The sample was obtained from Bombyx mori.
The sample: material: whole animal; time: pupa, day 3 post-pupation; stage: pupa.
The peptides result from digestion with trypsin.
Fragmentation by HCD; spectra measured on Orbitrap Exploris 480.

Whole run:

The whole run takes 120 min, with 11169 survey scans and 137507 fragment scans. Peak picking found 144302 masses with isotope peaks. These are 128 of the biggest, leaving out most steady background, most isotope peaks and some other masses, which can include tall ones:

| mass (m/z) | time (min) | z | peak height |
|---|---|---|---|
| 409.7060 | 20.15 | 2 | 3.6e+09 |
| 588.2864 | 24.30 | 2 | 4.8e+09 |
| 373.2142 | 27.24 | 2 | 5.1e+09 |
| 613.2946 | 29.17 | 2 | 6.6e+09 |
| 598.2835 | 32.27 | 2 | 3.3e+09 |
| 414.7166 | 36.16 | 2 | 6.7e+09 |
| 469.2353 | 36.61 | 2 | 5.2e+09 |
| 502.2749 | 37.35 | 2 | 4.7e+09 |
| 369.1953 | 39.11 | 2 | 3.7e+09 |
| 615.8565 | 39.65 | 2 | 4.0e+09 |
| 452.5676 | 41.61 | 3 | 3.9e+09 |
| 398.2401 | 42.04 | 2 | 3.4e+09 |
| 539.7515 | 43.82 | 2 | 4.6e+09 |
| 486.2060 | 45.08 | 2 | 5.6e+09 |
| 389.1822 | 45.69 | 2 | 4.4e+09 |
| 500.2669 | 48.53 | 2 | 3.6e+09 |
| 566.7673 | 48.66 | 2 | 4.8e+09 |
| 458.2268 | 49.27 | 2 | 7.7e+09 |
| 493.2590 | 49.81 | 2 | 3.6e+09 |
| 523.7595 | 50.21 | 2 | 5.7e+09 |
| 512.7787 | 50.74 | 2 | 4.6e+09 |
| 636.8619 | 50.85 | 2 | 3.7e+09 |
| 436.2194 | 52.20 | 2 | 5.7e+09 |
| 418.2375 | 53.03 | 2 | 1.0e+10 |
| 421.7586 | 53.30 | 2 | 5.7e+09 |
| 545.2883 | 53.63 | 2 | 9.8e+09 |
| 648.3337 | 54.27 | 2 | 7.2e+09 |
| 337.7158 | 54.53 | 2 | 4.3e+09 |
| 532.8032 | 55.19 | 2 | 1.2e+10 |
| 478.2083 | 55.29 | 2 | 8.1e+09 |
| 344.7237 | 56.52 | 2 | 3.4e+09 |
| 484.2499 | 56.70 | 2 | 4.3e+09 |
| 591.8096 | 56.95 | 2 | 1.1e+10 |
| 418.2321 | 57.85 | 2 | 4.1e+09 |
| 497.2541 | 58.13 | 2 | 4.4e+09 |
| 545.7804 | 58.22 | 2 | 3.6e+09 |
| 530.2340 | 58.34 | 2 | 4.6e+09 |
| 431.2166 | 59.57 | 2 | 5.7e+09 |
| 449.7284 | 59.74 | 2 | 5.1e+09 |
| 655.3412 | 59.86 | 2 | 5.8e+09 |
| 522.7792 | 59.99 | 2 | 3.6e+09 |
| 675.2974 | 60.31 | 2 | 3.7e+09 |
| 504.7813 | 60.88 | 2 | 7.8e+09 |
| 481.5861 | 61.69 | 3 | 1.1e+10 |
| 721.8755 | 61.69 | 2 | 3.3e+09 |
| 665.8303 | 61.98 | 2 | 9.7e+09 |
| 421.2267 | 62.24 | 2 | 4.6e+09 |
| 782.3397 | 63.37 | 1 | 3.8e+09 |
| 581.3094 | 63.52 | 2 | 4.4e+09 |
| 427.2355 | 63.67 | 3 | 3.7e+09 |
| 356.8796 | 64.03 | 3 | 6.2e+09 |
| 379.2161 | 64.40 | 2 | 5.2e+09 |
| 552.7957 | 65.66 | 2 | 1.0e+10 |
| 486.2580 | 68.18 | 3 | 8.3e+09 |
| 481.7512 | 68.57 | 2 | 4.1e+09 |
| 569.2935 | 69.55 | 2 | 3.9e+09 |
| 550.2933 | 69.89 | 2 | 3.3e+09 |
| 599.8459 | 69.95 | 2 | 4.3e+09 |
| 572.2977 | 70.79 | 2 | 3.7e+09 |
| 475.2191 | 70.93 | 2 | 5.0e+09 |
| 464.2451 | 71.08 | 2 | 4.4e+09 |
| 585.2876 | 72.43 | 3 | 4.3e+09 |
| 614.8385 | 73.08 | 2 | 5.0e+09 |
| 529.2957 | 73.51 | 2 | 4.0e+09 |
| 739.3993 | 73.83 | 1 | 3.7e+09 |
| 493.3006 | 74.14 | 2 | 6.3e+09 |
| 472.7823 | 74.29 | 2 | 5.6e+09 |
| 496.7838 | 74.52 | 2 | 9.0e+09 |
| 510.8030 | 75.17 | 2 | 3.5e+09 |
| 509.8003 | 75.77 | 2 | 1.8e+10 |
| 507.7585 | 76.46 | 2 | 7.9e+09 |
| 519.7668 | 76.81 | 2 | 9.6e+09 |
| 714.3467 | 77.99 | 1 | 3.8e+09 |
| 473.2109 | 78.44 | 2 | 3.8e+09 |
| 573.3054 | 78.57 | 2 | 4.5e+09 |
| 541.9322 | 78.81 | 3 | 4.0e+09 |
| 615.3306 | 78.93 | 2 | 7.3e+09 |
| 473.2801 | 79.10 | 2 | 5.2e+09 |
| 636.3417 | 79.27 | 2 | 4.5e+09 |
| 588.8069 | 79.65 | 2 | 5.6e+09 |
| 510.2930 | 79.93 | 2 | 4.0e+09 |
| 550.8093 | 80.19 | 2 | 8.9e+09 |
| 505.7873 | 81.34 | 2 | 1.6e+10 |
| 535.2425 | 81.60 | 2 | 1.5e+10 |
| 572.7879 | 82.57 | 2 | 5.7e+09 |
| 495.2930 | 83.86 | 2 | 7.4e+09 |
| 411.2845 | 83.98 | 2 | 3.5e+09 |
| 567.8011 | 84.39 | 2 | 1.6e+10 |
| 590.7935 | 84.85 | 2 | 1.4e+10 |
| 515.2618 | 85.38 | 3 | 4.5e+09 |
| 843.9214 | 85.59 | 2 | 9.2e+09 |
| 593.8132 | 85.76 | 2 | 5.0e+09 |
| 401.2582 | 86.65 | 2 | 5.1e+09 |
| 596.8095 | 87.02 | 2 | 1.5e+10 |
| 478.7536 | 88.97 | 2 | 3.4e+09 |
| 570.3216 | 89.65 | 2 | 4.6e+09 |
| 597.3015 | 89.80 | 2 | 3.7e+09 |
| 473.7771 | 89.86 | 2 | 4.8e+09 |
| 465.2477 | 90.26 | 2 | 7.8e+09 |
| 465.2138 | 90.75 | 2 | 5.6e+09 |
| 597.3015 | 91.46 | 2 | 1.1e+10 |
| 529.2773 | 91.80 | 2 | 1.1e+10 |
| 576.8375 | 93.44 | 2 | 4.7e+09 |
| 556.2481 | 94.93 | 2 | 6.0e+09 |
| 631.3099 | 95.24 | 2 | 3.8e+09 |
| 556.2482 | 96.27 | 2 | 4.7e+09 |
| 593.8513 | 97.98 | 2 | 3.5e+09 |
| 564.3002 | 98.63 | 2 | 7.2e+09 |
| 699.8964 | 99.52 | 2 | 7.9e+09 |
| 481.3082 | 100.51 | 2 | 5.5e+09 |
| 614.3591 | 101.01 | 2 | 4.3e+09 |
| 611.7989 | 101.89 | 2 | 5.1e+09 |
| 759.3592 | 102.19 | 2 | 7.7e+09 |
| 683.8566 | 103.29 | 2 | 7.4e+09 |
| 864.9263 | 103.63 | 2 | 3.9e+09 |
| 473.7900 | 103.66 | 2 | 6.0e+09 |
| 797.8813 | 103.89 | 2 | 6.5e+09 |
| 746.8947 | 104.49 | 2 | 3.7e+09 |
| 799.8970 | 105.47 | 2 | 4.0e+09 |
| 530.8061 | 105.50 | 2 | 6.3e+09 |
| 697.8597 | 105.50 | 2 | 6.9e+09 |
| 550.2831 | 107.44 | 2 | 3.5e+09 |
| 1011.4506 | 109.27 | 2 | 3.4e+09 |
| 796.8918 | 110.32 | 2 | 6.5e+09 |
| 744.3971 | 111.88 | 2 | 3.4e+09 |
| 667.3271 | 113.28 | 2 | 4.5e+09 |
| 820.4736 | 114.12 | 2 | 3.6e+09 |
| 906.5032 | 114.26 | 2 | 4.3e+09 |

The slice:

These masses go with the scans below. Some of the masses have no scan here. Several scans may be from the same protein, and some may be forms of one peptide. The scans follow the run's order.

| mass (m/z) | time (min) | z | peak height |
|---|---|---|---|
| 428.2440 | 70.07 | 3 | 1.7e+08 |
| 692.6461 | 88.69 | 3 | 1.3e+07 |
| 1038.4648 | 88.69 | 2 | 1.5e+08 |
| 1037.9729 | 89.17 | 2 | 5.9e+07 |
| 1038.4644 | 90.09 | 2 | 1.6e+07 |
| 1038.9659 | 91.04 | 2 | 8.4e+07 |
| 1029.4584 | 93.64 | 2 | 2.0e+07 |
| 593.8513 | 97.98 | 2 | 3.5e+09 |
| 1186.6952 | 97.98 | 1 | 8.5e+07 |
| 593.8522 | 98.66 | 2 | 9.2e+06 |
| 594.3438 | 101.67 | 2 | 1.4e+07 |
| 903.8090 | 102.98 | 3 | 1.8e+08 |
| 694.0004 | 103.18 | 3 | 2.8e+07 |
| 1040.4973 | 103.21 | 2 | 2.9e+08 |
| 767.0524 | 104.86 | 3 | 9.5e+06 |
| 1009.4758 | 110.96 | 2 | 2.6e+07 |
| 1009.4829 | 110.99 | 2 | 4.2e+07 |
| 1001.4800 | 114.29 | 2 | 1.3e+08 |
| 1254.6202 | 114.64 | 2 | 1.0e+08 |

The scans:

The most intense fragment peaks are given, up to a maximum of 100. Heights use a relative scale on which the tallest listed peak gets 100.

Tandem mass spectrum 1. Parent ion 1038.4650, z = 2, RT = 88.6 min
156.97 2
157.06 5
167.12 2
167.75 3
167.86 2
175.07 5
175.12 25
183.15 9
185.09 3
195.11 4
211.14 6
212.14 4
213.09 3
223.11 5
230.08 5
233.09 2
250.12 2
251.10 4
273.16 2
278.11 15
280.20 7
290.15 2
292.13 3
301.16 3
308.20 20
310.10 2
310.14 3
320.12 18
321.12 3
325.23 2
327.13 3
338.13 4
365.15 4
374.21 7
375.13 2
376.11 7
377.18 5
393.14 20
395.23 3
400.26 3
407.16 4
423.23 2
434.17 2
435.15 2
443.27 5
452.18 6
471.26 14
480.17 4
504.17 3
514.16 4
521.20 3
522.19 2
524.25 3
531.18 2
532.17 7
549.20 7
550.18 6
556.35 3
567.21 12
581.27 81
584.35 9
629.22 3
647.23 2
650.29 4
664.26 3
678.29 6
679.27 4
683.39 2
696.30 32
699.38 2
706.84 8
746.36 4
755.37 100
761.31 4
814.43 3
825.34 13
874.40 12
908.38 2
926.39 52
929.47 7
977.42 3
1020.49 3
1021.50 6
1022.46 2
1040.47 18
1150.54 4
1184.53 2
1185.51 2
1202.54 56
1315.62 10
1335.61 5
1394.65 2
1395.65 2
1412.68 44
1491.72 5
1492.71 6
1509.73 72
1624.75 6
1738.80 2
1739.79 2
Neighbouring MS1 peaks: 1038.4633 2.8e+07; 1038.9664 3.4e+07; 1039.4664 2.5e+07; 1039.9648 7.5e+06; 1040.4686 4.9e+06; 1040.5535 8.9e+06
Sequence: SSYNDPPIYITEN[+0.9840]GFSDR, 99%
What each peak is: [(157.06, "b2-H2O"), (167.12, "internal PP-CO"), (175.07, "b2"), (175.12, "y1"), (183.15, "internal PI-CO"), (185.09, "internal DP-CO"), (195.11, "internal PP"), (211.14, "internal PI"), (213.09, "internal DP"), (223.11, "internal SY-CO"), (230.08, "internal ND"), (233.09, "internal SY-H2O"), (250.12, "internal YN-CO"), (251.10, "internal SY"), (278.11, "internal YN"), (290.15, "y2"), (292.13, "internal GFS"), (308.20, "internal PPI"), (310.14, "a3"), (320.12, "b3-H2O"), (327.13, "internal NDP"), (338.13, "b3"), (365.15, "internal SYN"), (374.21, "internal PIY"), (377.18, "y3"), (393.14, "internal YND"), (407.16, "internal N[+0.9840]GFS"), (434.17, "b4-H2O"), (435.15, "b4-NH3"), (452.18, "b4"), (471.26, "internal PPIY"), (480.17, "internal SYND"), (524.25, "y4"), (549.20, "b5-H2O"), (550.18, "b5-NH3"), (567.21, "b5"), (581.27, "y5"), (584.35, "internal PPIYI"), (647.23, "b6-NH3"), (664.26, "b6"), (678.29, "y6-H2O"), (679.27, "y6-NH3"), (696.30, "y6"), (706.84, "y12++"), (746.36, "y13-H2O++"), (755.37, "y13++"), (761.31, "b7"), (825.34, "y7"), (874.40, "b8"), (908.38, "y8-H2O"), (926.39, "y8"), (1150.54, "b10"), (1184.53, "y10-H2O"), (1185.51, "y10-NH3"), (1202.54, "y10"), (1315.62, "y11"), (1394.65, "y12-H2O"), (1395.65, "y12-NH3"), (1412.68, "y12"), (1491.72, "y13-H2O"), (1492.71, "y13-H2O isotope"), (1509.73, "y13"), (1624.75, "y14"), (1738.80, "y15"), (1739.79, "y15 isotope")]

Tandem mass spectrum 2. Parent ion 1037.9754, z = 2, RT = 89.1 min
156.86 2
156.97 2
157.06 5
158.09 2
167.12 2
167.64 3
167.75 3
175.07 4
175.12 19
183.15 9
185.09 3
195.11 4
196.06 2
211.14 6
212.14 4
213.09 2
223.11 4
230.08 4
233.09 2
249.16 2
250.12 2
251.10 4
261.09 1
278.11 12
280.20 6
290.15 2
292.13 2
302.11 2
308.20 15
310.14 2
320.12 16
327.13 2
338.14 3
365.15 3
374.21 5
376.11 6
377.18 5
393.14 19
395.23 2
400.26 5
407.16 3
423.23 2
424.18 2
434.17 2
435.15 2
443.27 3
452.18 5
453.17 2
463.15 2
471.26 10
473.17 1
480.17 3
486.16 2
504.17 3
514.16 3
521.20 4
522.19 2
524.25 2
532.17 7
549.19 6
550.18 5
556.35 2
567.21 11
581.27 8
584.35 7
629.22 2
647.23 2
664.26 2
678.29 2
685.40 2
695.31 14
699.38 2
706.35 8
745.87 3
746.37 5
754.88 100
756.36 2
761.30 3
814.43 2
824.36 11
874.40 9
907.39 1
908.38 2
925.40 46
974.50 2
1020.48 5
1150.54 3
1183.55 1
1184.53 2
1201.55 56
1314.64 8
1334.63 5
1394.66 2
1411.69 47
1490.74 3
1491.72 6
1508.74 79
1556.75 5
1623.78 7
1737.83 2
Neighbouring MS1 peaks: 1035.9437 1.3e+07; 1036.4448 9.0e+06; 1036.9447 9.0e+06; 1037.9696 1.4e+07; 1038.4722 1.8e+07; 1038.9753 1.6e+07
Compared with scan 1, the neutral mass is about 0.98 Da lighter. The peaks in common include scan 1's b6, b8, b10, y1, y2, y3, y4 and y5. Moved by the same mass: scan 1's y6 to 695.31, y7 to 824.36, y8 to 925.40, y10 to 1201.55, y11 to 1314.64.
Sequence: SSYNDPPIYITENGFSDR, 99%
What each peak is: [(157.06, "b2-H2O"), (158.09, "y1-NH3"), (167.12, "internal PP-CO"), (175.07, "b2"), (175.12, "y1"), (183.15, "internal PI-CO"), (185.09, "internal DP-CO"), (195.11, "internal PP"), (211.14, "internal PI"), (213.09, "internal DP"), (223.11, "internal SY-CO"), (230.08, "internal ND"), (233.09, "internal SY-H2O"), (250.12, "internal YN-CO"), (251.10, "internal SY"), (278.11, "internal YN"), (290.15, "y2"), (292.13, "internal GFS"), (308.20, "internal PPI"), (310.14, "a3"), (320.12, "b3-H2O"), (327.13, "internal NDP"), (338.14, "b3"), (365.15, "internal SYN"), (374.21, "internal PIY"), (377.18, "y3"), (393.14, "internal YND"), (407.16, "internal GFSD"), (423.23, "internal DPPI"), (434.17, "b4-H2O"), (435.15, "b4-NH3"), (452.18, "b4"), (471.26, "internal PPIY"), (480.17, "internal SYND"), (524.25, "y4"), (549.19, "b5-H2O"), (550.18, "b5-NH3"), (567.21, "b5"), (581.27, "y5"), (584.35, "internal PPIYI"), (647.23, "b6-NH3"), (664.26, "b6"), (678.29, "y6-NH3"), (685.40, "internal PPIYIT"), (695.31, "y6"), (706.35, "y12++"), (745.87, "y13-H2O++"), (746.37, "y13-NH3++"), (754.88, "y13++"), (824.36, "y7"), (874.40, "b8"), (907.39, "y8-H2O"), (908.38, "y8-NH3"), (925.40, "y8"), (1020.48, "y9-H2O"), (1150.54, "b10"), (1183.55, "y10-H2O"), (1184.53, "y10-NH3"), (1201.55, "y10"), (1314.64, "y11"), (1394.66, "y12-NH3"), (1411.69, "y12"), (1490.74, "y13-H2O"), (1491.72, "y13-NH3"), (1508.74, "y13"), (1623.78, "y14")]

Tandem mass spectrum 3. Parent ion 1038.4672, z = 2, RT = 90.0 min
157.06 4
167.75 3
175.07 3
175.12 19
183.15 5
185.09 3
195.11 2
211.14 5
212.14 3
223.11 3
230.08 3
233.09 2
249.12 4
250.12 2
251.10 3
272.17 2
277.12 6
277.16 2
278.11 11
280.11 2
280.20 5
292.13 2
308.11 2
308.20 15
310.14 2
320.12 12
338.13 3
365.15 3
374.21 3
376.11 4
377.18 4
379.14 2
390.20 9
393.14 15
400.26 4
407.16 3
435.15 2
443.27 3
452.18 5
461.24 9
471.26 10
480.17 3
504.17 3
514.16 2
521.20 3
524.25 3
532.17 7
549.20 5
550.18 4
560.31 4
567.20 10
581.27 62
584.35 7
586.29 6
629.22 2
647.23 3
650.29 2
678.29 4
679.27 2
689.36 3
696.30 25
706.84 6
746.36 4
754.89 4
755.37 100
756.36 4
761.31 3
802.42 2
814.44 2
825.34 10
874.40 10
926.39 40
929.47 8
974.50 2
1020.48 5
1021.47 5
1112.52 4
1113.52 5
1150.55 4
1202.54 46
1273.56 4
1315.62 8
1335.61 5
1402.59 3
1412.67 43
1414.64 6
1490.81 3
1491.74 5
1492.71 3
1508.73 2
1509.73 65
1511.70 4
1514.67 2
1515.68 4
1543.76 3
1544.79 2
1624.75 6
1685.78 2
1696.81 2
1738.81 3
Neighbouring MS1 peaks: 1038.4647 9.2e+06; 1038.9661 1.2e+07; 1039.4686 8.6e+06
Same precursor as scan 1. Shared peaks include that scan's y10, y11, y12, y12++, y13, y13++, y14 and y15.
Sequence: SSYNDPPIYITEN[+0.9840]GFSDR, 99%
What each peak is: [(157.06, "b2-H2O"), (175.07, "b2"), (175.12, "y1"), (183.15, "internal PI-CO"), (195.11, "internal PP"), (211.14, "internal PI"), (223.11, "internal SY-CO"), (230.08, "internal ND"), (233.09, "internal SY-H2O"), (251.10, "internal SY"), (277.16, "internal IY"), (278.11, "internal YN"), (292.13, "internal GFS"), (308.20, "internal PPI"), (310.14, "a3"), (320.12, "b3-H2O"), (338.13, "b3"), (365.15, "internal SYN"), (374.21, "internal PIY"), (377.18, "y3"), (393.14, "internal YND"), (407.16, "internal N[+0.9840]GFS"), (435.15, "b4-NH3"), (452.18, "b4"), (471.26, "internal PPIY"), (480.17, "internal SYND"), (524.25, "y4"), (549.20, "b5-H2O"), (550.18, "b5-NH3"), (567.20, "b5"), (581.27, "y5"), (584.35, "internal PPIYI"), (647.23, "b6-NH3"), (678.29, "y6-H2O"), (679.27, "y6-NH3"), (696.30, "y6"), (706.84, "y12++"), (746.36, "y13-H2O++"), (755.37, "y13++"), (761.31, "b7"), (825.34, "y7"), (874.40, "b8"), (926.39, "y8"), (1021.47, "y9-H2O"), (1150.55, "b10"), (1202.54, "y10"), (1315.62, "y11"), (1412.67, "y12"), (1492.71, "y13-NH3"), (1509.73, "y13"), (1624.75, "y14"), (1738.81, "y15")]

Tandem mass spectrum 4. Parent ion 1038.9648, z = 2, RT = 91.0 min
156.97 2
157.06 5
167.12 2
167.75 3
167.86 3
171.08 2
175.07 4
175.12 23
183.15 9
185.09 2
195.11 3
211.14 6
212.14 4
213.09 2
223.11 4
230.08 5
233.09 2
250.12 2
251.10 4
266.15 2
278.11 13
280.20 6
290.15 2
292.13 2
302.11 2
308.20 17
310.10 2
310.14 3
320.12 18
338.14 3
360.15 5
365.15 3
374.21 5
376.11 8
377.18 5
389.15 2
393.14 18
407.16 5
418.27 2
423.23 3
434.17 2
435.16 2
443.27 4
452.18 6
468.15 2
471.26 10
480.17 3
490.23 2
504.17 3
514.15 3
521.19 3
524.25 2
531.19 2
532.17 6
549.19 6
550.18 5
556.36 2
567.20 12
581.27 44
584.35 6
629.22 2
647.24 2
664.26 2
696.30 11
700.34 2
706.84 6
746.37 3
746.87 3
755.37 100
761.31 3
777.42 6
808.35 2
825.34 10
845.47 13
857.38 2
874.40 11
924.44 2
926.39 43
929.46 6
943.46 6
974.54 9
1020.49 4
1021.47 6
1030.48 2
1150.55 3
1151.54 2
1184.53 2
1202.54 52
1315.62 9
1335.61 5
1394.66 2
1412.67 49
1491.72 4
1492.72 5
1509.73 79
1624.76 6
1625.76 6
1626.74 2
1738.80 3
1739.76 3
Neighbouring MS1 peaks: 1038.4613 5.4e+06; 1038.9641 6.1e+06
Sequence: SSYNDPPIYITEN[+0.9840]GFSDR selected as M+1, 90%
What each peak is: [(157.06, "b2-H2O"), (167.12, "internal PP-CO"), (175.07, "b2"), (175.12, "y1"), (183.15, "internal PI-CO"), (185.09, "internal DP-CO"), (195.11, "internal PP"), (211.14, "internal PI"), (213.09, "internal DP"), (223.11, "internal SY-CO"), (230.08, "internal ND"), (233.09, "internal SY-H2O"), (250.12, "internal YN-CO"), (251.10, "internal SY"), (278.11, "internal YN"), (290.15, "y2"), (292.13, "internal GFS"), (308.20, "internal PPI"), (310.14, "a3"), (320.12, "b3-H2O"), (338.14, "b3"), (360.15, "y3-NH3"), (365.15, "internal SYN"), (374.21, "internal PIY"), (377.18, "y3"), (393.14, "internal YND"), (407.16, "internal N[+0.9840]GFS"), (423.23, "internal DPPI"), (434.17, "b4-H2O"), (452.18, "b4"), (471.26, "internal PPIY"), (480.17, "internal SYND"), (524.25, "y4"), (549.19, "b5-H2O"), (550.18, "b5-NH3"), (567.20, "b5"), (581.27, "y5"), (584.35, "internal PPIYI"), (647.24, "b6-NH3"), (664.26, "b6"), (696.30, "y6"), (706.84, "y12++"), (746.37, "y13-H2O++"), (746.87, "y13-H2O++ isotope"), (755.37, "y13++"), (761.31, "b7"), (825.34, "y7"), (874.40, "b8"), (926.39, "y8"), (1150.55, "b10"), (1184.53, "y10-H2O"), (1202.54, "y10"), (1315.62, "y11"), (1394.66, "y12-H2O"), (1412.67, "y12"), (1491.72, "y13-H2O"), (1492.72, "y13-H2O isotope"), (1509.73, "y13"), (1624.76, "y14"), (1625.76, "y14 isotope"), (1738.80, "y15")]

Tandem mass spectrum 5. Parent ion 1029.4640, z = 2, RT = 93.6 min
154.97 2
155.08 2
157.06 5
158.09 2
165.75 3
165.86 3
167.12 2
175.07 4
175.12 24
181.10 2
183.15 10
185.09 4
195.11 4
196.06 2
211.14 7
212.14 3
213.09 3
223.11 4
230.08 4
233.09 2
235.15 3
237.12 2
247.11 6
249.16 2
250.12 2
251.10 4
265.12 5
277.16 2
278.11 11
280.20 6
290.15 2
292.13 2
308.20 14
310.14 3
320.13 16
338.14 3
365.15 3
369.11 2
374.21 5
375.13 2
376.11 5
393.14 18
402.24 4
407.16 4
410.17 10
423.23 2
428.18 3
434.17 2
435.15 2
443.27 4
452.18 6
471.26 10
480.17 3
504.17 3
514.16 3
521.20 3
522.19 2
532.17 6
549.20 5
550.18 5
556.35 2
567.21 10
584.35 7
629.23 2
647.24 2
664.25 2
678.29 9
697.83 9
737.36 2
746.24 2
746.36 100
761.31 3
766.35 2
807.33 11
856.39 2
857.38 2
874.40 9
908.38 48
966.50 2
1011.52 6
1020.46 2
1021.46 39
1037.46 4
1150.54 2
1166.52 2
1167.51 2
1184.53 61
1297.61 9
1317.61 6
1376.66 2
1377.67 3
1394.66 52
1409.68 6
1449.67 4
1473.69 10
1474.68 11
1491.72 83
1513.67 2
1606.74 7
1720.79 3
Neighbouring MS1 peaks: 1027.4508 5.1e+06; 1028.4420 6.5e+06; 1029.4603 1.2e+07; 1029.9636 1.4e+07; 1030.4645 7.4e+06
Against scan 2, the neutral mass is about 17.02 Da lighter. The peaks in common include scan 2's b3, b4, b5, b6, b8, b10, y1 and y2. Moved by the same mass: scan 2's y6 to 678.29, y7 to 807.33, y8 to 908.38, y10 to 1184.53, y11 to 1297.61.
Sequence: SSYNDPPIYITEN[-17.0265]GFSDR, 70%
What each peak is: [(157.06, "b2-H2O"), (158.09, "y1-NH3"), (167.12, "internal PP-CO"), (175.07, "b2"), (175.12, "y1"), (183.15, "internal PI-CO"), (185.09, "internal DP-CO"), (195.11, "internal PP"), (211.14, "internal PI"), (213.09, "internal DP"), (223.11, "internal SY-CO"), (230.08, "internal ND"), (233.09, "internal SY-H2O"), (249.16, "internal IY-CO"), (250.12, "internal YN-CO"), (251.10, "internal SY"), (277.16, "internal IY"), (278.11, "internal YN"), (290.15, "y2"), (292.13, "internal GFS"), (308.20, "internal PPI"), (310.14, "a3"), (320.13, "b3-H2O"), (338.14, "b3"), (365.15, "internal SYN"), (374.21, "internal PIY"), (393.14, "internal YND"), (407.16, "internal GFSD"), (423.23, "internal DPPI"), (434.17, "b4-H2O"), (435.15, "b4-NH3"), (452.18, "b4"), (471.26, "internal PPIY"), (480.17, "internal SYND"), (549.20, "b5-H2O"), (550.18, "b5-NH3"), (567.21, "b5"), (584.35, "internal PPIYI"), (647.24, "b6-NH3"), (664.25, "b6"), (678.29, "y6"), (697.83, "y12++"), (737.36, "y13-H2O++"), (746.36, "y13++"), (761.31, "b7"), (807.33, "y7"), (856.39, "b8-H2O"), (874.40, "b8"), (908.38, "y8"), (1020.46, "p-H2O++"), (1021.46, "y9"), (1037.46, "b9"), (1150.54, "b10"), (1166.52, "y10-H2O"), (1167.51, "y10-H2O isotope"), (1184.53, "y10"), (1297.61, "y11"), (1394.66, "y12"), (1474.68, "y13-NH3"), (1491.72, "y13"), (1606.74, "y14"), (1720.79, "y15")]

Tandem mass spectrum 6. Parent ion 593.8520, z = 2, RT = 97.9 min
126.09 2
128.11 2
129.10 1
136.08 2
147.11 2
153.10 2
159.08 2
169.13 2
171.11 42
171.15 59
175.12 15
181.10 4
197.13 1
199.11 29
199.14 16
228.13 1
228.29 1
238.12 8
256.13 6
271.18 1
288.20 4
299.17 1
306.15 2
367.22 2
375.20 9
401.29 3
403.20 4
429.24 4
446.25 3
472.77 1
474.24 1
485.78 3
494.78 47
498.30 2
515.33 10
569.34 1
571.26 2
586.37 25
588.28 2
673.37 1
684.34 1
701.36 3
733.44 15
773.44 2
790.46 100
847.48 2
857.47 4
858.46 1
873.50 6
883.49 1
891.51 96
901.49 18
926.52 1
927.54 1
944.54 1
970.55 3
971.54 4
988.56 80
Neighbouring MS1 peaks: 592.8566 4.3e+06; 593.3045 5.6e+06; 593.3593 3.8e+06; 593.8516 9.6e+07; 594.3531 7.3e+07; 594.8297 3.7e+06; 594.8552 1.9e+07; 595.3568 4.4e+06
Sequence: VVPTGFANLLR, 99%
What each peak is: [(159.08, "internal TG"), (169.13, "internal VP-CO"), (171.11, "internal PT-CO"), (171.15, "a2"), (175.12, "y1"), (181.10, "internal PT-H2O"), (197.13, "internal VP"), (199.11, "internal PT"), (199.14, "b2"), (228.13, "internal NL"), (238.12, "internal PTG-H2O"), (256.13, "internal PTG"), (271.18, "y2-NH3"), (288.20, "y2"), (299.17, "internal ANL"), (306.15, "internal TGF"), (367.22, "y6++"), (401.29, "y3"), (403.20, "internal PTGF"), (474.24, "internal PTGFA"), (485.78, "y9-H2O++"), (494.78, "y9++"), (498.30, "y4-NH3"), (515.33, "y4"), (569.34, "y5-NH3"), (586.37, "y5"), (588.28, "internal PTGFAN"), (733.44, "y6"), (773.44, "y7-NH3"), (790.46, "y7"), (873.50, "y8-H2O"), (891.51, "y8"), (970.55, "y9-H2O"), (971.54, "y9-NH3"), (988.56, "y9")]

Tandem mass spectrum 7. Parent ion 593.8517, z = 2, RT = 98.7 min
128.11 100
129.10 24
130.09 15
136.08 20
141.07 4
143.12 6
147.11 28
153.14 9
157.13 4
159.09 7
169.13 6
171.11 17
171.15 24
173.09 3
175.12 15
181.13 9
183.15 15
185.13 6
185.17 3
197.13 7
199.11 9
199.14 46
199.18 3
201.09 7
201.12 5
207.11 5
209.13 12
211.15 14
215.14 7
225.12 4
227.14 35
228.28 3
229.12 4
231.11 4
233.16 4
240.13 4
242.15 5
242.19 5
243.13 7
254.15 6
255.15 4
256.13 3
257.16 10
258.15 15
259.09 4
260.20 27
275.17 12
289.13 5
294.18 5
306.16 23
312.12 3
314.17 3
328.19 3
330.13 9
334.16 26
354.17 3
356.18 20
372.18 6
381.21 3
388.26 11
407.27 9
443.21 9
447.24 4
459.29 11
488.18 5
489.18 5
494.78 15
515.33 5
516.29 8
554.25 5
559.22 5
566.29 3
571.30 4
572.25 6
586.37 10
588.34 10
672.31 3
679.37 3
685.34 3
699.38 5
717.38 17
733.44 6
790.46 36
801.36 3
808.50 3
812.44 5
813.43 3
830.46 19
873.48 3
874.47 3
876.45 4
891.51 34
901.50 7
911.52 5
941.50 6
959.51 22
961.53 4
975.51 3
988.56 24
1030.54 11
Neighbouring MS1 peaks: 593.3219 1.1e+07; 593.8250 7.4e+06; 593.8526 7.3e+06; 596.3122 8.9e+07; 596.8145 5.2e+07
Same precursor as scan 6. Shared peaks include scan 6's y1, y4, y5, y6, y7, y8, y9 and y9++.
Sequence: VVPTGFANLLR, 99%
What each peak is: [(171.15, "a2"), (175.12, "y1"), (181.13, "b2-H2O"), (199.14, "b2"), (256.13, "internal PTG"), (494.78, "y9++"), (515.33, "y4"), (586.37, "y5"), (733.44, "y6"), (790.46, "y7"), (891.51, "y8"), (988.56, "y9")]

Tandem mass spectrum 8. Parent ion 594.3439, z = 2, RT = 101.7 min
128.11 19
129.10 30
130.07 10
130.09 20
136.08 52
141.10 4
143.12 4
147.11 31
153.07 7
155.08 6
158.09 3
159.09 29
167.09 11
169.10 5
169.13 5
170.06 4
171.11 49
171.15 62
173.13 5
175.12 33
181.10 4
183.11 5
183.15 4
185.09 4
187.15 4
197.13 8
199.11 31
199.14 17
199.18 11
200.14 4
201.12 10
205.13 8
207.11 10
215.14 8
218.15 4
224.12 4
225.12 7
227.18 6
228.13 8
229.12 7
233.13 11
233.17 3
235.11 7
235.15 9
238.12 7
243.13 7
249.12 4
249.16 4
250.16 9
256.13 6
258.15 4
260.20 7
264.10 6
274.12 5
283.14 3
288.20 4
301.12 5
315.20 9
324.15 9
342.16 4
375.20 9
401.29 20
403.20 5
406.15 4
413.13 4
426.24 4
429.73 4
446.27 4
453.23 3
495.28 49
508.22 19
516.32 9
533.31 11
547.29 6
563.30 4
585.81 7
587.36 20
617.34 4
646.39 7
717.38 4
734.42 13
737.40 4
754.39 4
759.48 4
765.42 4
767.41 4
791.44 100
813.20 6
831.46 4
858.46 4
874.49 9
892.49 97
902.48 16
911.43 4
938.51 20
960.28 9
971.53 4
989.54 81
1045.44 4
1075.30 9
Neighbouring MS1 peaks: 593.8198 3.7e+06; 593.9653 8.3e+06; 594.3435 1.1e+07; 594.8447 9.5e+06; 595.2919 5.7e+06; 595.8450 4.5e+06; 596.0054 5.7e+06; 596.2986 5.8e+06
Against scan 6, this peptide measures about 0.98 Da heavier. The peaks in common include that scan's b2, y1, y2 and y3. Moved by the same mass: scan 6's y4 to 516.32, y5 to 587.36, y6 to 734.42, y7 to 791.44, y8 to 892.49.
Sequence: VVPTGFAN[+0.9840]LLR, 99%
What each peak is: [(158.09, "y1-NH3"), (169.13, "internal VP-CO"), (171.11, "internal PT-CO"), (171.15, "a2"), (175.12, "y1"), (181.10, "internal PT-H2O"), (197.13, "internal VP"), (199.11, "internal PT"), (199.14, "b2"), (199.18, "internal LL-CO"), (201.12, "internal N[+0.9840]L-CO"), (227.18, "internal LL"), (229.12, "internal N[+0.9840]L"), (238.12, "internal PTG-H2O"), (256.13, "internal PTG"), (288.20, "y2"), (401.29, "y3"), (403.20, "internal PTGF"), (495.28, "y9++"), (516.32, "y4"), (587.36, "y5"), (734.42, "y6"), (791.44, "y7"), (874.49, "y8-H2O"), (892.49, "y8"), (971.53, "y9-H2O"), (989.54, "y9")]

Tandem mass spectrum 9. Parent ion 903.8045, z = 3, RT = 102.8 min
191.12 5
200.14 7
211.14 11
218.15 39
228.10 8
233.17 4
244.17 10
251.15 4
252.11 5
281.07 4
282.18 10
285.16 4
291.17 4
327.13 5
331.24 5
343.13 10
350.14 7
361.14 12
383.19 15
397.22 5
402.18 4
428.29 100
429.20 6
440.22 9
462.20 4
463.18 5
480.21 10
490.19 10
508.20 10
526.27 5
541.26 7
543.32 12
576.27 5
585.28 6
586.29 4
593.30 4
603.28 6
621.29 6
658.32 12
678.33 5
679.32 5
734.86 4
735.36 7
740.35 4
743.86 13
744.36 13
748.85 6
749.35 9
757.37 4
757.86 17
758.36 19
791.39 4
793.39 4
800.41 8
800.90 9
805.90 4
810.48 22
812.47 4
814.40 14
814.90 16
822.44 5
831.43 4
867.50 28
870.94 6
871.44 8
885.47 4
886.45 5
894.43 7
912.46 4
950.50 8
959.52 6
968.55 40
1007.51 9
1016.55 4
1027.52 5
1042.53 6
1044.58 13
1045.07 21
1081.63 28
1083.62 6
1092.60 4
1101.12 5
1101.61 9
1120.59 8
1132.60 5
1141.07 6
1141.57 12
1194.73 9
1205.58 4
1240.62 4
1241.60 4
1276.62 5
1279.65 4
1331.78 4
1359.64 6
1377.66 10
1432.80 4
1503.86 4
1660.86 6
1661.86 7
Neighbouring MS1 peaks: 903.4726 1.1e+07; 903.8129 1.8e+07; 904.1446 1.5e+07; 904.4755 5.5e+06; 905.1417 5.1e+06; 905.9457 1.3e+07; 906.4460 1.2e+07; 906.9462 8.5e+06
Sequence: GTSDFLGINHYATHLITGPGIDPIAK selected as M+1, 90%
What each peak is: [(200.14, "y2-H2O"), (211.14, "internal PI"), (218.15, "y2"), (228.10, "b3-H2O"), (251.15, "internal HL"), (252.11, "internal NH"), (282.18, "internal PIA"), (285.16, "internal GIN"), (331.24, "y3"), (343.13, "b4-H2O"), (350.14, "internal SDF"), (361.14, "b4"), (383.19, "internal PGID"), (428.29, "y4"), (480.21, "a5"), (490.19, "b5-H2O"), (508.20, "b5"), (543.32, "y5"), (593.30, "a6"), (603.28, "b11++"), (621.29, "b6"), (748.85, "b14-H2O++"), (749.35, "b14-NH3++"), (757.86, "b14++"), (758.36, "b14++ isotope"), (791.39, "b8"), (805.90, "b15-NH3++"), (810.48, "y8"), (814.40, "b15++"), (814.90, "b15++ isotope"), (867.50, "y9"), (870.94, "b16++"), (871.44, "b16++ isotope"), (912.46, "b17-H2O++"), (950.50, "y18-H2O++"), (959.52, "y18++"), (968.55, "y10"), (1044.58, "y20++"), (1045.07, "y20++ isotope"), (1081.63, "y11"), (1092.60, "y21-NH3++"), (1101.12, "y21++"), (1141.07, "b22++"), (1141.57, "b22++ isotope"), (1194.73, "y12"), (1205.58, "b11"), (1276.62, "b12"), (1331.78, "y13"), (1359.64, "b13-H2O"), (1377.66, "b13"), (1432.80, "y14"), (1503.86, "y15")]

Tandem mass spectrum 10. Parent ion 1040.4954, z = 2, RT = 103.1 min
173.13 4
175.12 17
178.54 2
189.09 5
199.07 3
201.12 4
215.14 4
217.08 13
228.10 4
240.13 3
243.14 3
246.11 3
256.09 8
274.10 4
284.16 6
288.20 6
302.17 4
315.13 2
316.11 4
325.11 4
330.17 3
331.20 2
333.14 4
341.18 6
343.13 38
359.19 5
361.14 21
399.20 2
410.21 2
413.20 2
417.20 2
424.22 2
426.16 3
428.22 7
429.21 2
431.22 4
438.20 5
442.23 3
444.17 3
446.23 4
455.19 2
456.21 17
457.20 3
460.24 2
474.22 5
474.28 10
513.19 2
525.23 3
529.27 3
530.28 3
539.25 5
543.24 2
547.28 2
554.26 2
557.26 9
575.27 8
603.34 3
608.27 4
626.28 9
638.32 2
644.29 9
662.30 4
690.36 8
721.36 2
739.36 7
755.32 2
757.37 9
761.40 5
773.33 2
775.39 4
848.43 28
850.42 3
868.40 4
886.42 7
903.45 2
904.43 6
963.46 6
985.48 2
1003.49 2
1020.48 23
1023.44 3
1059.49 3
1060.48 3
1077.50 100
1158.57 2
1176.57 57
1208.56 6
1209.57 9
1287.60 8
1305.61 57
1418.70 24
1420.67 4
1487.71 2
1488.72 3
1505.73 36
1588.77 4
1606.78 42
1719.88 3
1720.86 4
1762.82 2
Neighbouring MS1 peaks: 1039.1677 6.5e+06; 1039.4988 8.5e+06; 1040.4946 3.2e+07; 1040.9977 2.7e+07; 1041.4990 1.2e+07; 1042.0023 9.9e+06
Sequence: DTGSITSLEVGGDSASEWLR, 99%
What each peak is: [(173.13, "internal SI-CO"), (175.12, "y1"), (189.09, "a2"), (199.07, "b2-H2O"), (201.12, "internal SI"), (215.14, "internal IT"), (217.08, "b2"), (243.14, "internal LE"), (246.11, "a3"), (256.09, "b3-H2O"), (274.10, "b3"), (284.16, "internal SIT-H2O"), (288.20, "y2"), (302.17, "internal SIT"), (330.17, "internal SLE"), (333.14, "a4"), (343.13, "b4-H2O"), (359.19, "internal TGSI"), (361.14, "b4"), (429.21, "internal EWL"), (431.22, "internal TSLE"), (446.23, "a5"), (456.21, "b5-H2O"), (474.22, "b5"), (474.28, "y3"), (547.28, "a6"), (557.26, "b6-H2O"), (575.27, "b6"), (644.29, "b7-H2O"), (662.30, "b7"), (690.36, "y5"), (757.37, "b8-H2O"), (761.40, "y6"), (775.39, "b8"), (848.43, "y7"), (886.42, "b9-H2O"), (904.43, "b9"), (963.46, "y8"), (985.48, "b10-H2O"), (1003.49, "b10"), (1020.48, "y9"), (1059.49, "y10-H2O"), (1060.48, "y10-NH3"), (1077.50, "y10"), (1176.57, "y11"), (1287.60, "y12-H2O"), (1305.61, "y12"), (1418.70, "y13"), (1487.71, "y14-H2O"), (1488.72, "y14-H2O isotope"), (1505.73, "y14"), (1588.77, "y15-H2O"), (1606.78, "y15")]

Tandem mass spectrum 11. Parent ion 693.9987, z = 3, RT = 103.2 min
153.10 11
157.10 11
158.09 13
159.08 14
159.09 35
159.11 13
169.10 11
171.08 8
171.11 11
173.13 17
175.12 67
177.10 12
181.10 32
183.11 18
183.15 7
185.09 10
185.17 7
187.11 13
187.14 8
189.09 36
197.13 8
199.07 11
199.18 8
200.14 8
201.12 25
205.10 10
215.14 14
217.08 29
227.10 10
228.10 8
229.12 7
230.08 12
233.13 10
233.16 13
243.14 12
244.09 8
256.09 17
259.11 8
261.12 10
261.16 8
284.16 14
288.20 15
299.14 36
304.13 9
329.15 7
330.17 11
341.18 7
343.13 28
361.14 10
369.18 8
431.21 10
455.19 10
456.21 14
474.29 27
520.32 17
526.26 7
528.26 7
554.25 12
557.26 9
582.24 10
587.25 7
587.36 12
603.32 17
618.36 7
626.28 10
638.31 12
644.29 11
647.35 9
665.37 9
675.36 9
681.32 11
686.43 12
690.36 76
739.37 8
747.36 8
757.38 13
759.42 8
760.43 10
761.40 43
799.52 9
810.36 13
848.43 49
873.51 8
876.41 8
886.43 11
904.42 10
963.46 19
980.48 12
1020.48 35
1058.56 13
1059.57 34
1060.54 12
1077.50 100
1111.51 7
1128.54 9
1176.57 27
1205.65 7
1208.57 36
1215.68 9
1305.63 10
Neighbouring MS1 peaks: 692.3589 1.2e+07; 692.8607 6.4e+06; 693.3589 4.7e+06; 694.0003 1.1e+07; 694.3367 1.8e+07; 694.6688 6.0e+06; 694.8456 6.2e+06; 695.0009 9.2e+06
Same neutral mass as scan 10, in a different charge state and at about the same time. Recurring here: scan 10's y3, y5, y6, y7, y8, y9, y10 and y11.
Sequence: DTGSITSLEVGGDSASEWLR, 99%
What each peak is: [(157.10, "internal VG"), (158.09, "y1-NH3"), (159.08, "internal TG"), (159.09, "immonium W"), (173.13, "internal SI-CO"), (175.12, "y1"), (183.11, "internal SI-H2O"), (187.14, "internal IT-CO"), (189.09, "a2"), (197.13, "internal IT-H2O"), (199.07, "b2-H2O"), (201.12, "internal SI"), (215.14, "internal IT"), (217.08, "b2"), (229.12, "internal EV"), (230.08, "internal GGD"), (243.14, "internal LE"), (256.09, "b3-H2O"), (288.20, "y2"), (329.15, "internal VGGD"), (330.17, "internal SLE"), (343.13, "b4-H2O"), (361.14, "b4"), (456.21, "b5-H2O"), (474.29, "y3"), (557.26, "b6-H2O"), (603.32, "y4"), (644.29, "b7-H2O"), (690.36, "y5"), (757.38, "b8-H2O"), (761.40, "y6"), (848.43, "y7"), (904.42, "b9"), (963.46, "y8"), (1020.48, "y9"), (1077.50, "y10"), (1176.57, "y11")]

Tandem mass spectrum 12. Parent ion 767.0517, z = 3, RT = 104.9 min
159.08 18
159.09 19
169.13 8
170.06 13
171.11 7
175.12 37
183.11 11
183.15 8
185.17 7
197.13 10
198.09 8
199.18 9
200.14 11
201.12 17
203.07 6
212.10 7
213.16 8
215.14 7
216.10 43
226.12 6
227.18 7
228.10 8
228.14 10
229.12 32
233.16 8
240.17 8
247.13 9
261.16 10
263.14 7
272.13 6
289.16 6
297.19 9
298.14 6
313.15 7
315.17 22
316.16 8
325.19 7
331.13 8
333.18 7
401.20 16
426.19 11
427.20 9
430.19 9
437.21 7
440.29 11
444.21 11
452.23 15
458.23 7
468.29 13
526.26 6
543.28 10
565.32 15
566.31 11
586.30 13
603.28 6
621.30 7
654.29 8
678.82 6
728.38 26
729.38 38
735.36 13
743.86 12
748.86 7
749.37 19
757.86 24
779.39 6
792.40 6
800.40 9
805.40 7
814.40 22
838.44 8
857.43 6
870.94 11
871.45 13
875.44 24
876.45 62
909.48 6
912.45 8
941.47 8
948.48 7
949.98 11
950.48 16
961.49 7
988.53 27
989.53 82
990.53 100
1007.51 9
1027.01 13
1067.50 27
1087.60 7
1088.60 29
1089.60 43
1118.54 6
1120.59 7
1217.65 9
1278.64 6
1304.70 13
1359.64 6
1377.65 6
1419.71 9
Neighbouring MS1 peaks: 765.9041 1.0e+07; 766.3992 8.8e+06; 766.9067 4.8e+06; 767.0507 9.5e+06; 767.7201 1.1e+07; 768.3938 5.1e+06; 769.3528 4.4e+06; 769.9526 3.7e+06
Sequence: GTSDFLGINHYATHLITGPGID, 90%
What each peak is: [(159.08, "b2"), (228.10, "b3-H2O"), (229.12, "y2-H2O"), (247.13, "y2"), (401.20, "y4"), (458.23, "y5"), (603.28, "b11++"), (621.30, "b6"), (748.86, "b14-H2O++"), (757.86, "b14++"), (805.40, "b15-H2O++"), (814.40, "b15++"), (870.94, "b16++"), (871.45, "b16++ isotope"), (912.45, "b17-H2O++"), (941.47, "b18-NH3++"), (949.98, "b18++"), (950.48, "b18++ isotope"), (961.49, "y18-NH3++"), (1027.01, "b20++"), (1359.64, "b13-H2O"), (1377.65, "b13")]

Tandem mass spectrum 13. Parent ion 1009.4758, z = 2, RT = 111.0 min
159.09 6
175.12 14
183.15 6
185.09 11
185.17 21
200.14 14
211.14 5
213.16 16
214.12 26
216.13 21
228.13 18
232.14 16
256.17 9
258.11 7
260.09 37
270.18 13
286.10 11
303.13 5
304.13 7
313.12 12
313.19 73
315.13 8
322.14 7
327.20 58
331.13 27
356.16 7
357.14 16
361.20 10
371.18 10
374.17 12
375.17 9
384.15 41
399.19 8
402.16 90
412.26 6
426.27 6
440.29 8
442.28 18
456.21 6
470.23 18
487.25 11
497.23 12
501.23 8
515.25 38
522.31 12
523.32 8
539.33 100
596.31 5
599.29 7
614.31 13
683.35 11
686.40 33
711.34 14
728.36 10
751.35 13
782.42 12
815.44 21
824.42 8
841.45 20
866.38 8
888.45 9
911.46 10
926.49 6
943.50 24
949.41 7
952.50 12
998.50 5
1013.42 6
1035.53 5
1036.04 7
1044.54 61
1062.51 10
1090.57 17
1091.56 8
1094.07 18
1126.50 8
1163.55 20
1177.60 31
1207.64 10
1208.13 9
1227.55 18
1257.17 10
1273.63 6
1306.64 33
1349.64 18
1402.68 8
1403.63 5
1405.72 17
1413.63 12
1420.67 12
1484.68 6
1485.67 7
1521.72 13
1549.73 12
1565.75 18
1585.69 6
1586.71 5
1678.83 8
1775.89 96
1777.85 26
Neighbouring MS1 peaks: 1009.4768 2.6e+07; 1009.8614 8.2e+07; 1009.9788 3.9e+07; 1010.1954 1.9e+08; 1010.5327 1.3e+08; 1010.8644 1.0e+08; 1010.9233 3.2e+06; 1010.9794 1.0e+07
Sequence: VLGYTAWTLM[+15.9949]DNFEWR, 90%
What each peak is: [(159.09, "immonium W"), (175.12, "y1"), (185.17, "a2"), (213.16, "b2"), (270.18, "b3"), (361.20, "y2"), (751.35, "y5"), (866.38, "y6"), (949.41, "y7-CH4SO"), (1013.42, "y7"), (1062.51, "y8-CH4SO"), (1126.50, "y8"), (1163.55, "y9-CH4SO"), (1227.55, "y9"), (1349.64, "y10-CH4SO"), (1413.63, "y10"), (1420.67, "y11-CH4SO"), (1484.68, "y11"), (1485.67, "y11 isotope"), (1521.72, "y12-CH4SO")]

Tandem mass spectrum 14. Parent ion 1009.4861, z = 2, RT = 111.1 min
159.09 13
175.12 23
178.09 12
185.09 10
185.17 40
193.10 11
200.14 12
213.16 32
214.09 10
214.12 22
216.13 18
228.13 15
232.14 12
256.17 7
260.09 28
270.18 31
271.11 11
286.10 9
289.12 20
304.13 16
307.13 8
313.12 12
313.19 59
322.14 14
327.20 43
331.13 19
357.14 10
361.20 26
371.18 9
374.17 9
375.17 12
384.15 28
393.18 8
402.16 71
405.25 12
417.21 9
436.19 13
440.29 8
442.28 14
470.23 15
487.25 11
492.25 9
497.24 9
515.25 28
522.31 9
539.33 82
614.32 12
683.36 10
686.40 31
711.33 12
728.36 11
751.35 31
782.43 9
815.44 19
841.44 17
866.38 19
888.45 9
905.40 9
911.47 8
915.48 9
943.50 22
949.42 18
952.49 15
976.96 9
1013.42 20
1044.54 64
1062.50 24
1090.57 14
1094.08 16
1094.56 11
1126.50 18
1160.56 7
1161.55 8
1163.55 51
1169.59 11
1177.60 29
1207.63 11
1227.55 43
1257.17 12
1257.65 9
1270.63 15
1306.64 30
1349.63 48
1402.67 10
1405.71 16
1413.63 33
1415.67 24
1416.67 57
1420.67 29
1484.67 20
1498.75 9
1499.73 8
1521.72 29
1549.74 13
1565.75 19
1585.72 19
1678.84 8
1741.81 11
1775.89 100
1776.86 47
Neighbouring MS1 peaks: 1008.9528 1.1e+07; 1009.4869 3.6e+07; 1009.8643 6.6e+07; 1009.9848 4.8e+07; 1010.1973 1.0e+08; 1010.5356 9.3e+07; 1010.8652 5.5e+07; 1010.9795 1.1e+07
The same precursor as scan 13 and at about the same time. The peaks in common include that scan's y2, y5, y6, y7, y8, y9, y10 and y11.
Sequence: VLGYTAWTLM[+15.9949]DNFEWR, 90%
What each peak is: [(159.09, "immonium W"), (175.12, "y1"), (185.17, "a2"), (213.16, "b2"), (270.18, "b3"), (361.20, "y2"), (751.35, "y5"), (866.38, "y6"), (949.42, "y7-CH4SO"), (1013.42, "y7"), (1062.50, "y8-CH4SO"), (1126.50, "y8"), (1163.55, "y9-CH4SO"), (1227.55, "y9"), (1349.63, "y10-CH4SO"), (1413.63, "y10"), (1420.67, "y11-CH4SO"), (1484.67, "y11"), (1521.72, "y12-CH4SO"), (1585.72, "y12"), (1741.81, "y14-CH4SO")]

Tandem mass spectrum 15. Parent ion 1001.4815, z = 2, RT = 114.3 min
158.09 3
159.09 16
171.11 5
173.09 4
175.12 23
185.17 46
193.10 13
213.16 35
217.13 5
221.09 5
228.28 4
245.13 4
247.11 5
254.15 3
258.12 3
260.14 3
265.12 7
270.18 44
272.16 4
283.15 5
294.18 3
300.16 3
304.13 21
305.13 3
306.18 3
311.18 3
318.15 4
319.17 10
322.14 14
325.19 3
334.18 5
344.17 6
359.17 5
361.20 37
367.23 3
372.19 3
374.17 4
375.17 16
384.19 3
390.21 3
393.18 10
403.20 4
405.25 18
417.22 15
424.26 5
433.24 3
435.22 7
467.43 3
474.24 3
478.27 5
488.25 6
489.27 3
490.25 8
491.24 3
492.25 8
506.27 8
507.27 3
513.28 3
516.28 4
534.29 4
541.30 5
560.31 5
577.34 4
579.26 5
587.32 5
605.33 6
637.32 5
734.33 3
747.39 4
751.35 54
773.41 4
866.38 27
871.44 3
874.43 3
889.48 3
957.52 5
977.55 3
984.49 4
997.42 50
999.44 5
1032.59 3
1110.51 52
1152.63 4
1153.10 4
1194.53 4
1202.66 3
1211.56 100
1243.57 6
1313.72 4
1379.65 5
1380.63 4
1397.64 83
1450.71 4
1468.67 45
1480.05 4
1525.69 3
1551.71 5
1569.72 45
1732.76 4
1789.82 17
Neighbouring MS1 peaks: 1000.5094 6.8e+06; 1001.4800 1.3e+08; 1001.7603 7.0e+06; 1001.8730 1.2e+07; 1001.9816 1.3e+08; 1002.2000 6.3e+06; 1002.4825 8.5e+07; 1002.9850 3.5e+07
Compared with scan 13, this peptide measures about 15.99 Da lighter. Recurring here: scan 13's b2, b3, y1, y2, y5 and y6. Shifted by that mass: scan 13's y7 to 997.42, y8 to 1110.51, y9 to 1211.56, y10 to 1397.64, y11 to 1468.67.
Sequence: VLGYTAWTLMDNFEWR, 99%
What each peak is: [(158.09, "y1-NH3"), (159.09, "immonium W"), (171.11, "internal LG"), (173.09, "internal TA"), (175.12, "y1"), (185.17, "a2"), (193.10, "internal GY-CO"), (213.16, "b2"), (221.09, "internal GY"), (247.11, "internal YT-H2O"), (258.12, "internal AW"), (265.12, "internal YT"), (270.18, "b3"), (304.13, "internal GYT-H2O"), (322.14, "internal GYT"), (334.18, "internal LGY"), (344.17, "y2-NH3"), (359.17, "internal TAW"), (361.20, "y2"), (393.18, "internal GYTA"), (405.25, "a4"), (433.24, "b4"), (435.22, "internal LGYT"), (490.25, "y3"), (516.28, "b5-H2O"), (534.29, "b5"), (587.32, "b6-H2O"), (605.33, "b6"), (734.33, "y5-NH3"), (751.35, "y5"), (773.41, "b7-H2O"), (866.38, "y6"), (997.42, "y7"), (1110.51, "y8"), (1194.53, "y9-NH3"), (1211.56, "y9"), (1397.64, "y10"), (1468.67, "y11"), (1551.71, "y12-H2O"), (1569.72, "y12"), (1732.76, "y13"), (1789.82, "y14")]

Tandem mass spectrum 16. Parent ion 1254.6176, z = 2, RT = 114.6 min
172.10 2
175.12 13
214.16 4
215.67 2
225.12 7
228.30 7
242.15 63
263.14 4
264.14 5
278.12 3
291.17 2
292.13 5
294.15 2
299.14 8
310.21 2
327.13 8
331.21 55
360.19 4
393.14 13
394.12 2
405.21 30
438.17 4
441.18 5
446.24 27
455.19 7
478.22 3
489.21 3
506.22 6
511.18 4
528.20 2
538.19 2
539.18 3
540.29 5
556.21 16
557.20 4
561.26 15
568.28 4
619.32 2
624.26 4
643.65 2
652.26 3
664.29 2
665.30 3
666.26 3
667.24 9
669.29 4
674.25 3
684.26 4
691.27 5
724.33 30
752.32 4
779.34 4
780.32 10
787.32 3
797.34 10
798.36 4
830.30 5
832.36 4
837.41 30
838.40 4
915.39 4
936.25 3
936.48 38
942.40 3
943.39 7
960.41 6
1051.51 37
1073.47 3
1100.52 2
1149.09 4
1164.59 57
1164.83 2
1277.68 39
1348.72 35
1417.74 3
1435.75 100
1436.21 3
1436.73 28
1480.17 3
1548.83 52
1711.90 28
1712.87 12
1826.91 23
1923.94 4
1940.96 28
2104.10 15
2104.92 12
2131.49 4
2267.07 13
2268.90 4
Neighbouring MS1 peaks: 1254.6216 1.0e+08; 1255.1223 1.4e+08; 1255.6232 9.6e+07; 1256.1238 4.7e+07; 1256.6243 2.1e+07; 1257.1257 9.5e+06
Sequence: IQYYNDYLSAILDVIYDDGVR, 99%
What each peak is: [(175.12, "y1"), (214.16, "a2"), (225.12, "b2-NH3"), (242.15, "b2"), (264.14, "internal QY-CO"), (278.12, "internal YN"), (292.13, "internal QY"), (299.14, "internal YY-CO"), (327.13, "internal YY"), (331.21, "y3"), (393.14, "internal YND"), (394.12, "internal YDD"), (405.21, "b3"), (441.18, "internal YYN"), (446.24, "y4"), (455.19, "internal QYY"), (506.22, "internal NDYL"), (556.21, "internal YYND"), (561.26, "y5"), (568.28, "b4"), (665.30, "b5-NH3"), (724.33, "y6"), (779.34, "b6-H2O"), (780.32, "b6-NH3"), (797.34, "b6"), (837.41, "y7"), (936.48, "y8"), (942.40, "b7-H2O"), (943.39, "b7-NH3"), (960.41, "b7"), (1051.51, "y9"), (1164.59, "y10"), (1277.68, "y11"), (1348.72, "y12"), (1417.74, "y13-H2O"), (1435.75, "y13"), (1548.83, "y14"), (1711.90, "y15"), (1826.91, "y16"), (1923.94, "y17-NH3"), (1940.96, "y17")]

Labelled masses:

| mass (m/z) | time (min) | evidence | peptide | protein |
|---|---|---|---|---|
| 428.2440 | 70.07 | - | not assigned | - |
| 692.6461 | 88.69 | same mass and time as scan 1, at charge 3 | SSYNDPPIYITEN[+0.9840]GFSDR | beta-glucosidase (Q86D78) |
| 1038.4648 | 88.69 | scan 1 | SSYNDPPIYITEN[+0.9840]GFSDR | beta-glucosidase (Q86D78) |
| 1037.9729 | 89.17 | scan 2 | SSYNDPPIYITENGFSDR | beta-glucosidase (Q86D78) |
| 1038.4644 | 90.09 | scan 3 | SSYNDPPIYITEN[+0.9840]GFSDR | beta-glucosidase (Q86D78) |
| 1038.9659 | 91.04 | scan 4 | SSYNDPPIYITEN[+0.9840]GFSDR selected as M+1 | beta-glucosidase (Q86D78) |
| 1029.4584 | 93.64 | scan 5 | SSYNDPPIYITEN[-17.0265]GFSDR (uncertain) | beta-glucosidase (Q86D78), if the peptide is right |
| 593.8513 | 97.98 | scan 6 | VVPTGFANLLR | beta-glucosidase (Q86D78) |
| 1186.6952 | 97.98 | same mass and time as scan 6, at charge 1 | VVPTGFANLLR | beta-glucosidase (Q86D78) |
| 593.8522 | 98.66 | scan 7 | VVPTGFANLLR | beta-glucosidase (Q86D78) |
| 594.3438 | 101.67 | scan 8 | VVPTGFAN[+0.9840]LLR | beta-glucosidase (Q86D78) |
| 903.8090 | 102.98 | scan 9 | GTSDFLGINHYATHLITGPGIDPIAK selected as M+1 | beta-glucosidase (Q86D78) |
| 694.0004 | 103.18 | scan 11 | DTGSITSLEVGGDSASEWLR | beta-glucosidase (Q86D78) |
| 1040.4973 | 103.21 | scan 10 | DTGSITSLEVGGDSASEWLR | beta-glucosidase (Q86D78) |
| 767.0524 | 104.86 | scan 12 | GTSDFLGINHYATHLITGPGID | beta-glucosidase (Q86D78) |
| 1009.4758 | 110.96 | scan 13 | VLGYTAWTLM[+15.9949]DNFEWR | beta-glucosidase (Q86D78) |
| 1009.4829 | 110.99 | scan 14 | VLGYTAWTLM[+15.9949]DNFEWR | beta-glucosidase (Q86D78) |
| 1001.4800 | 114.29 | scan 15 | VLGYTAWTLMDNFEWR | beta-glucosidase (Q86D78) |
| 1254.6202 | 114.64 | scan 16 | IQYYNDYLSAILDVIYDDGVR | beta-glucosidase (Q86D78) |

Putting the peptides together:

- Scans 1, 2, 3, 4, 6, 7, 8, 9, 10, 11, 12, 13, 14, 15 and 16: 7 peptides of beta-glucosidase (692627, Q86D78). These scans cover residues 320-345, 352-382, 386-403 and 412-448 of its 491 residues. Scan 5 may belong here too.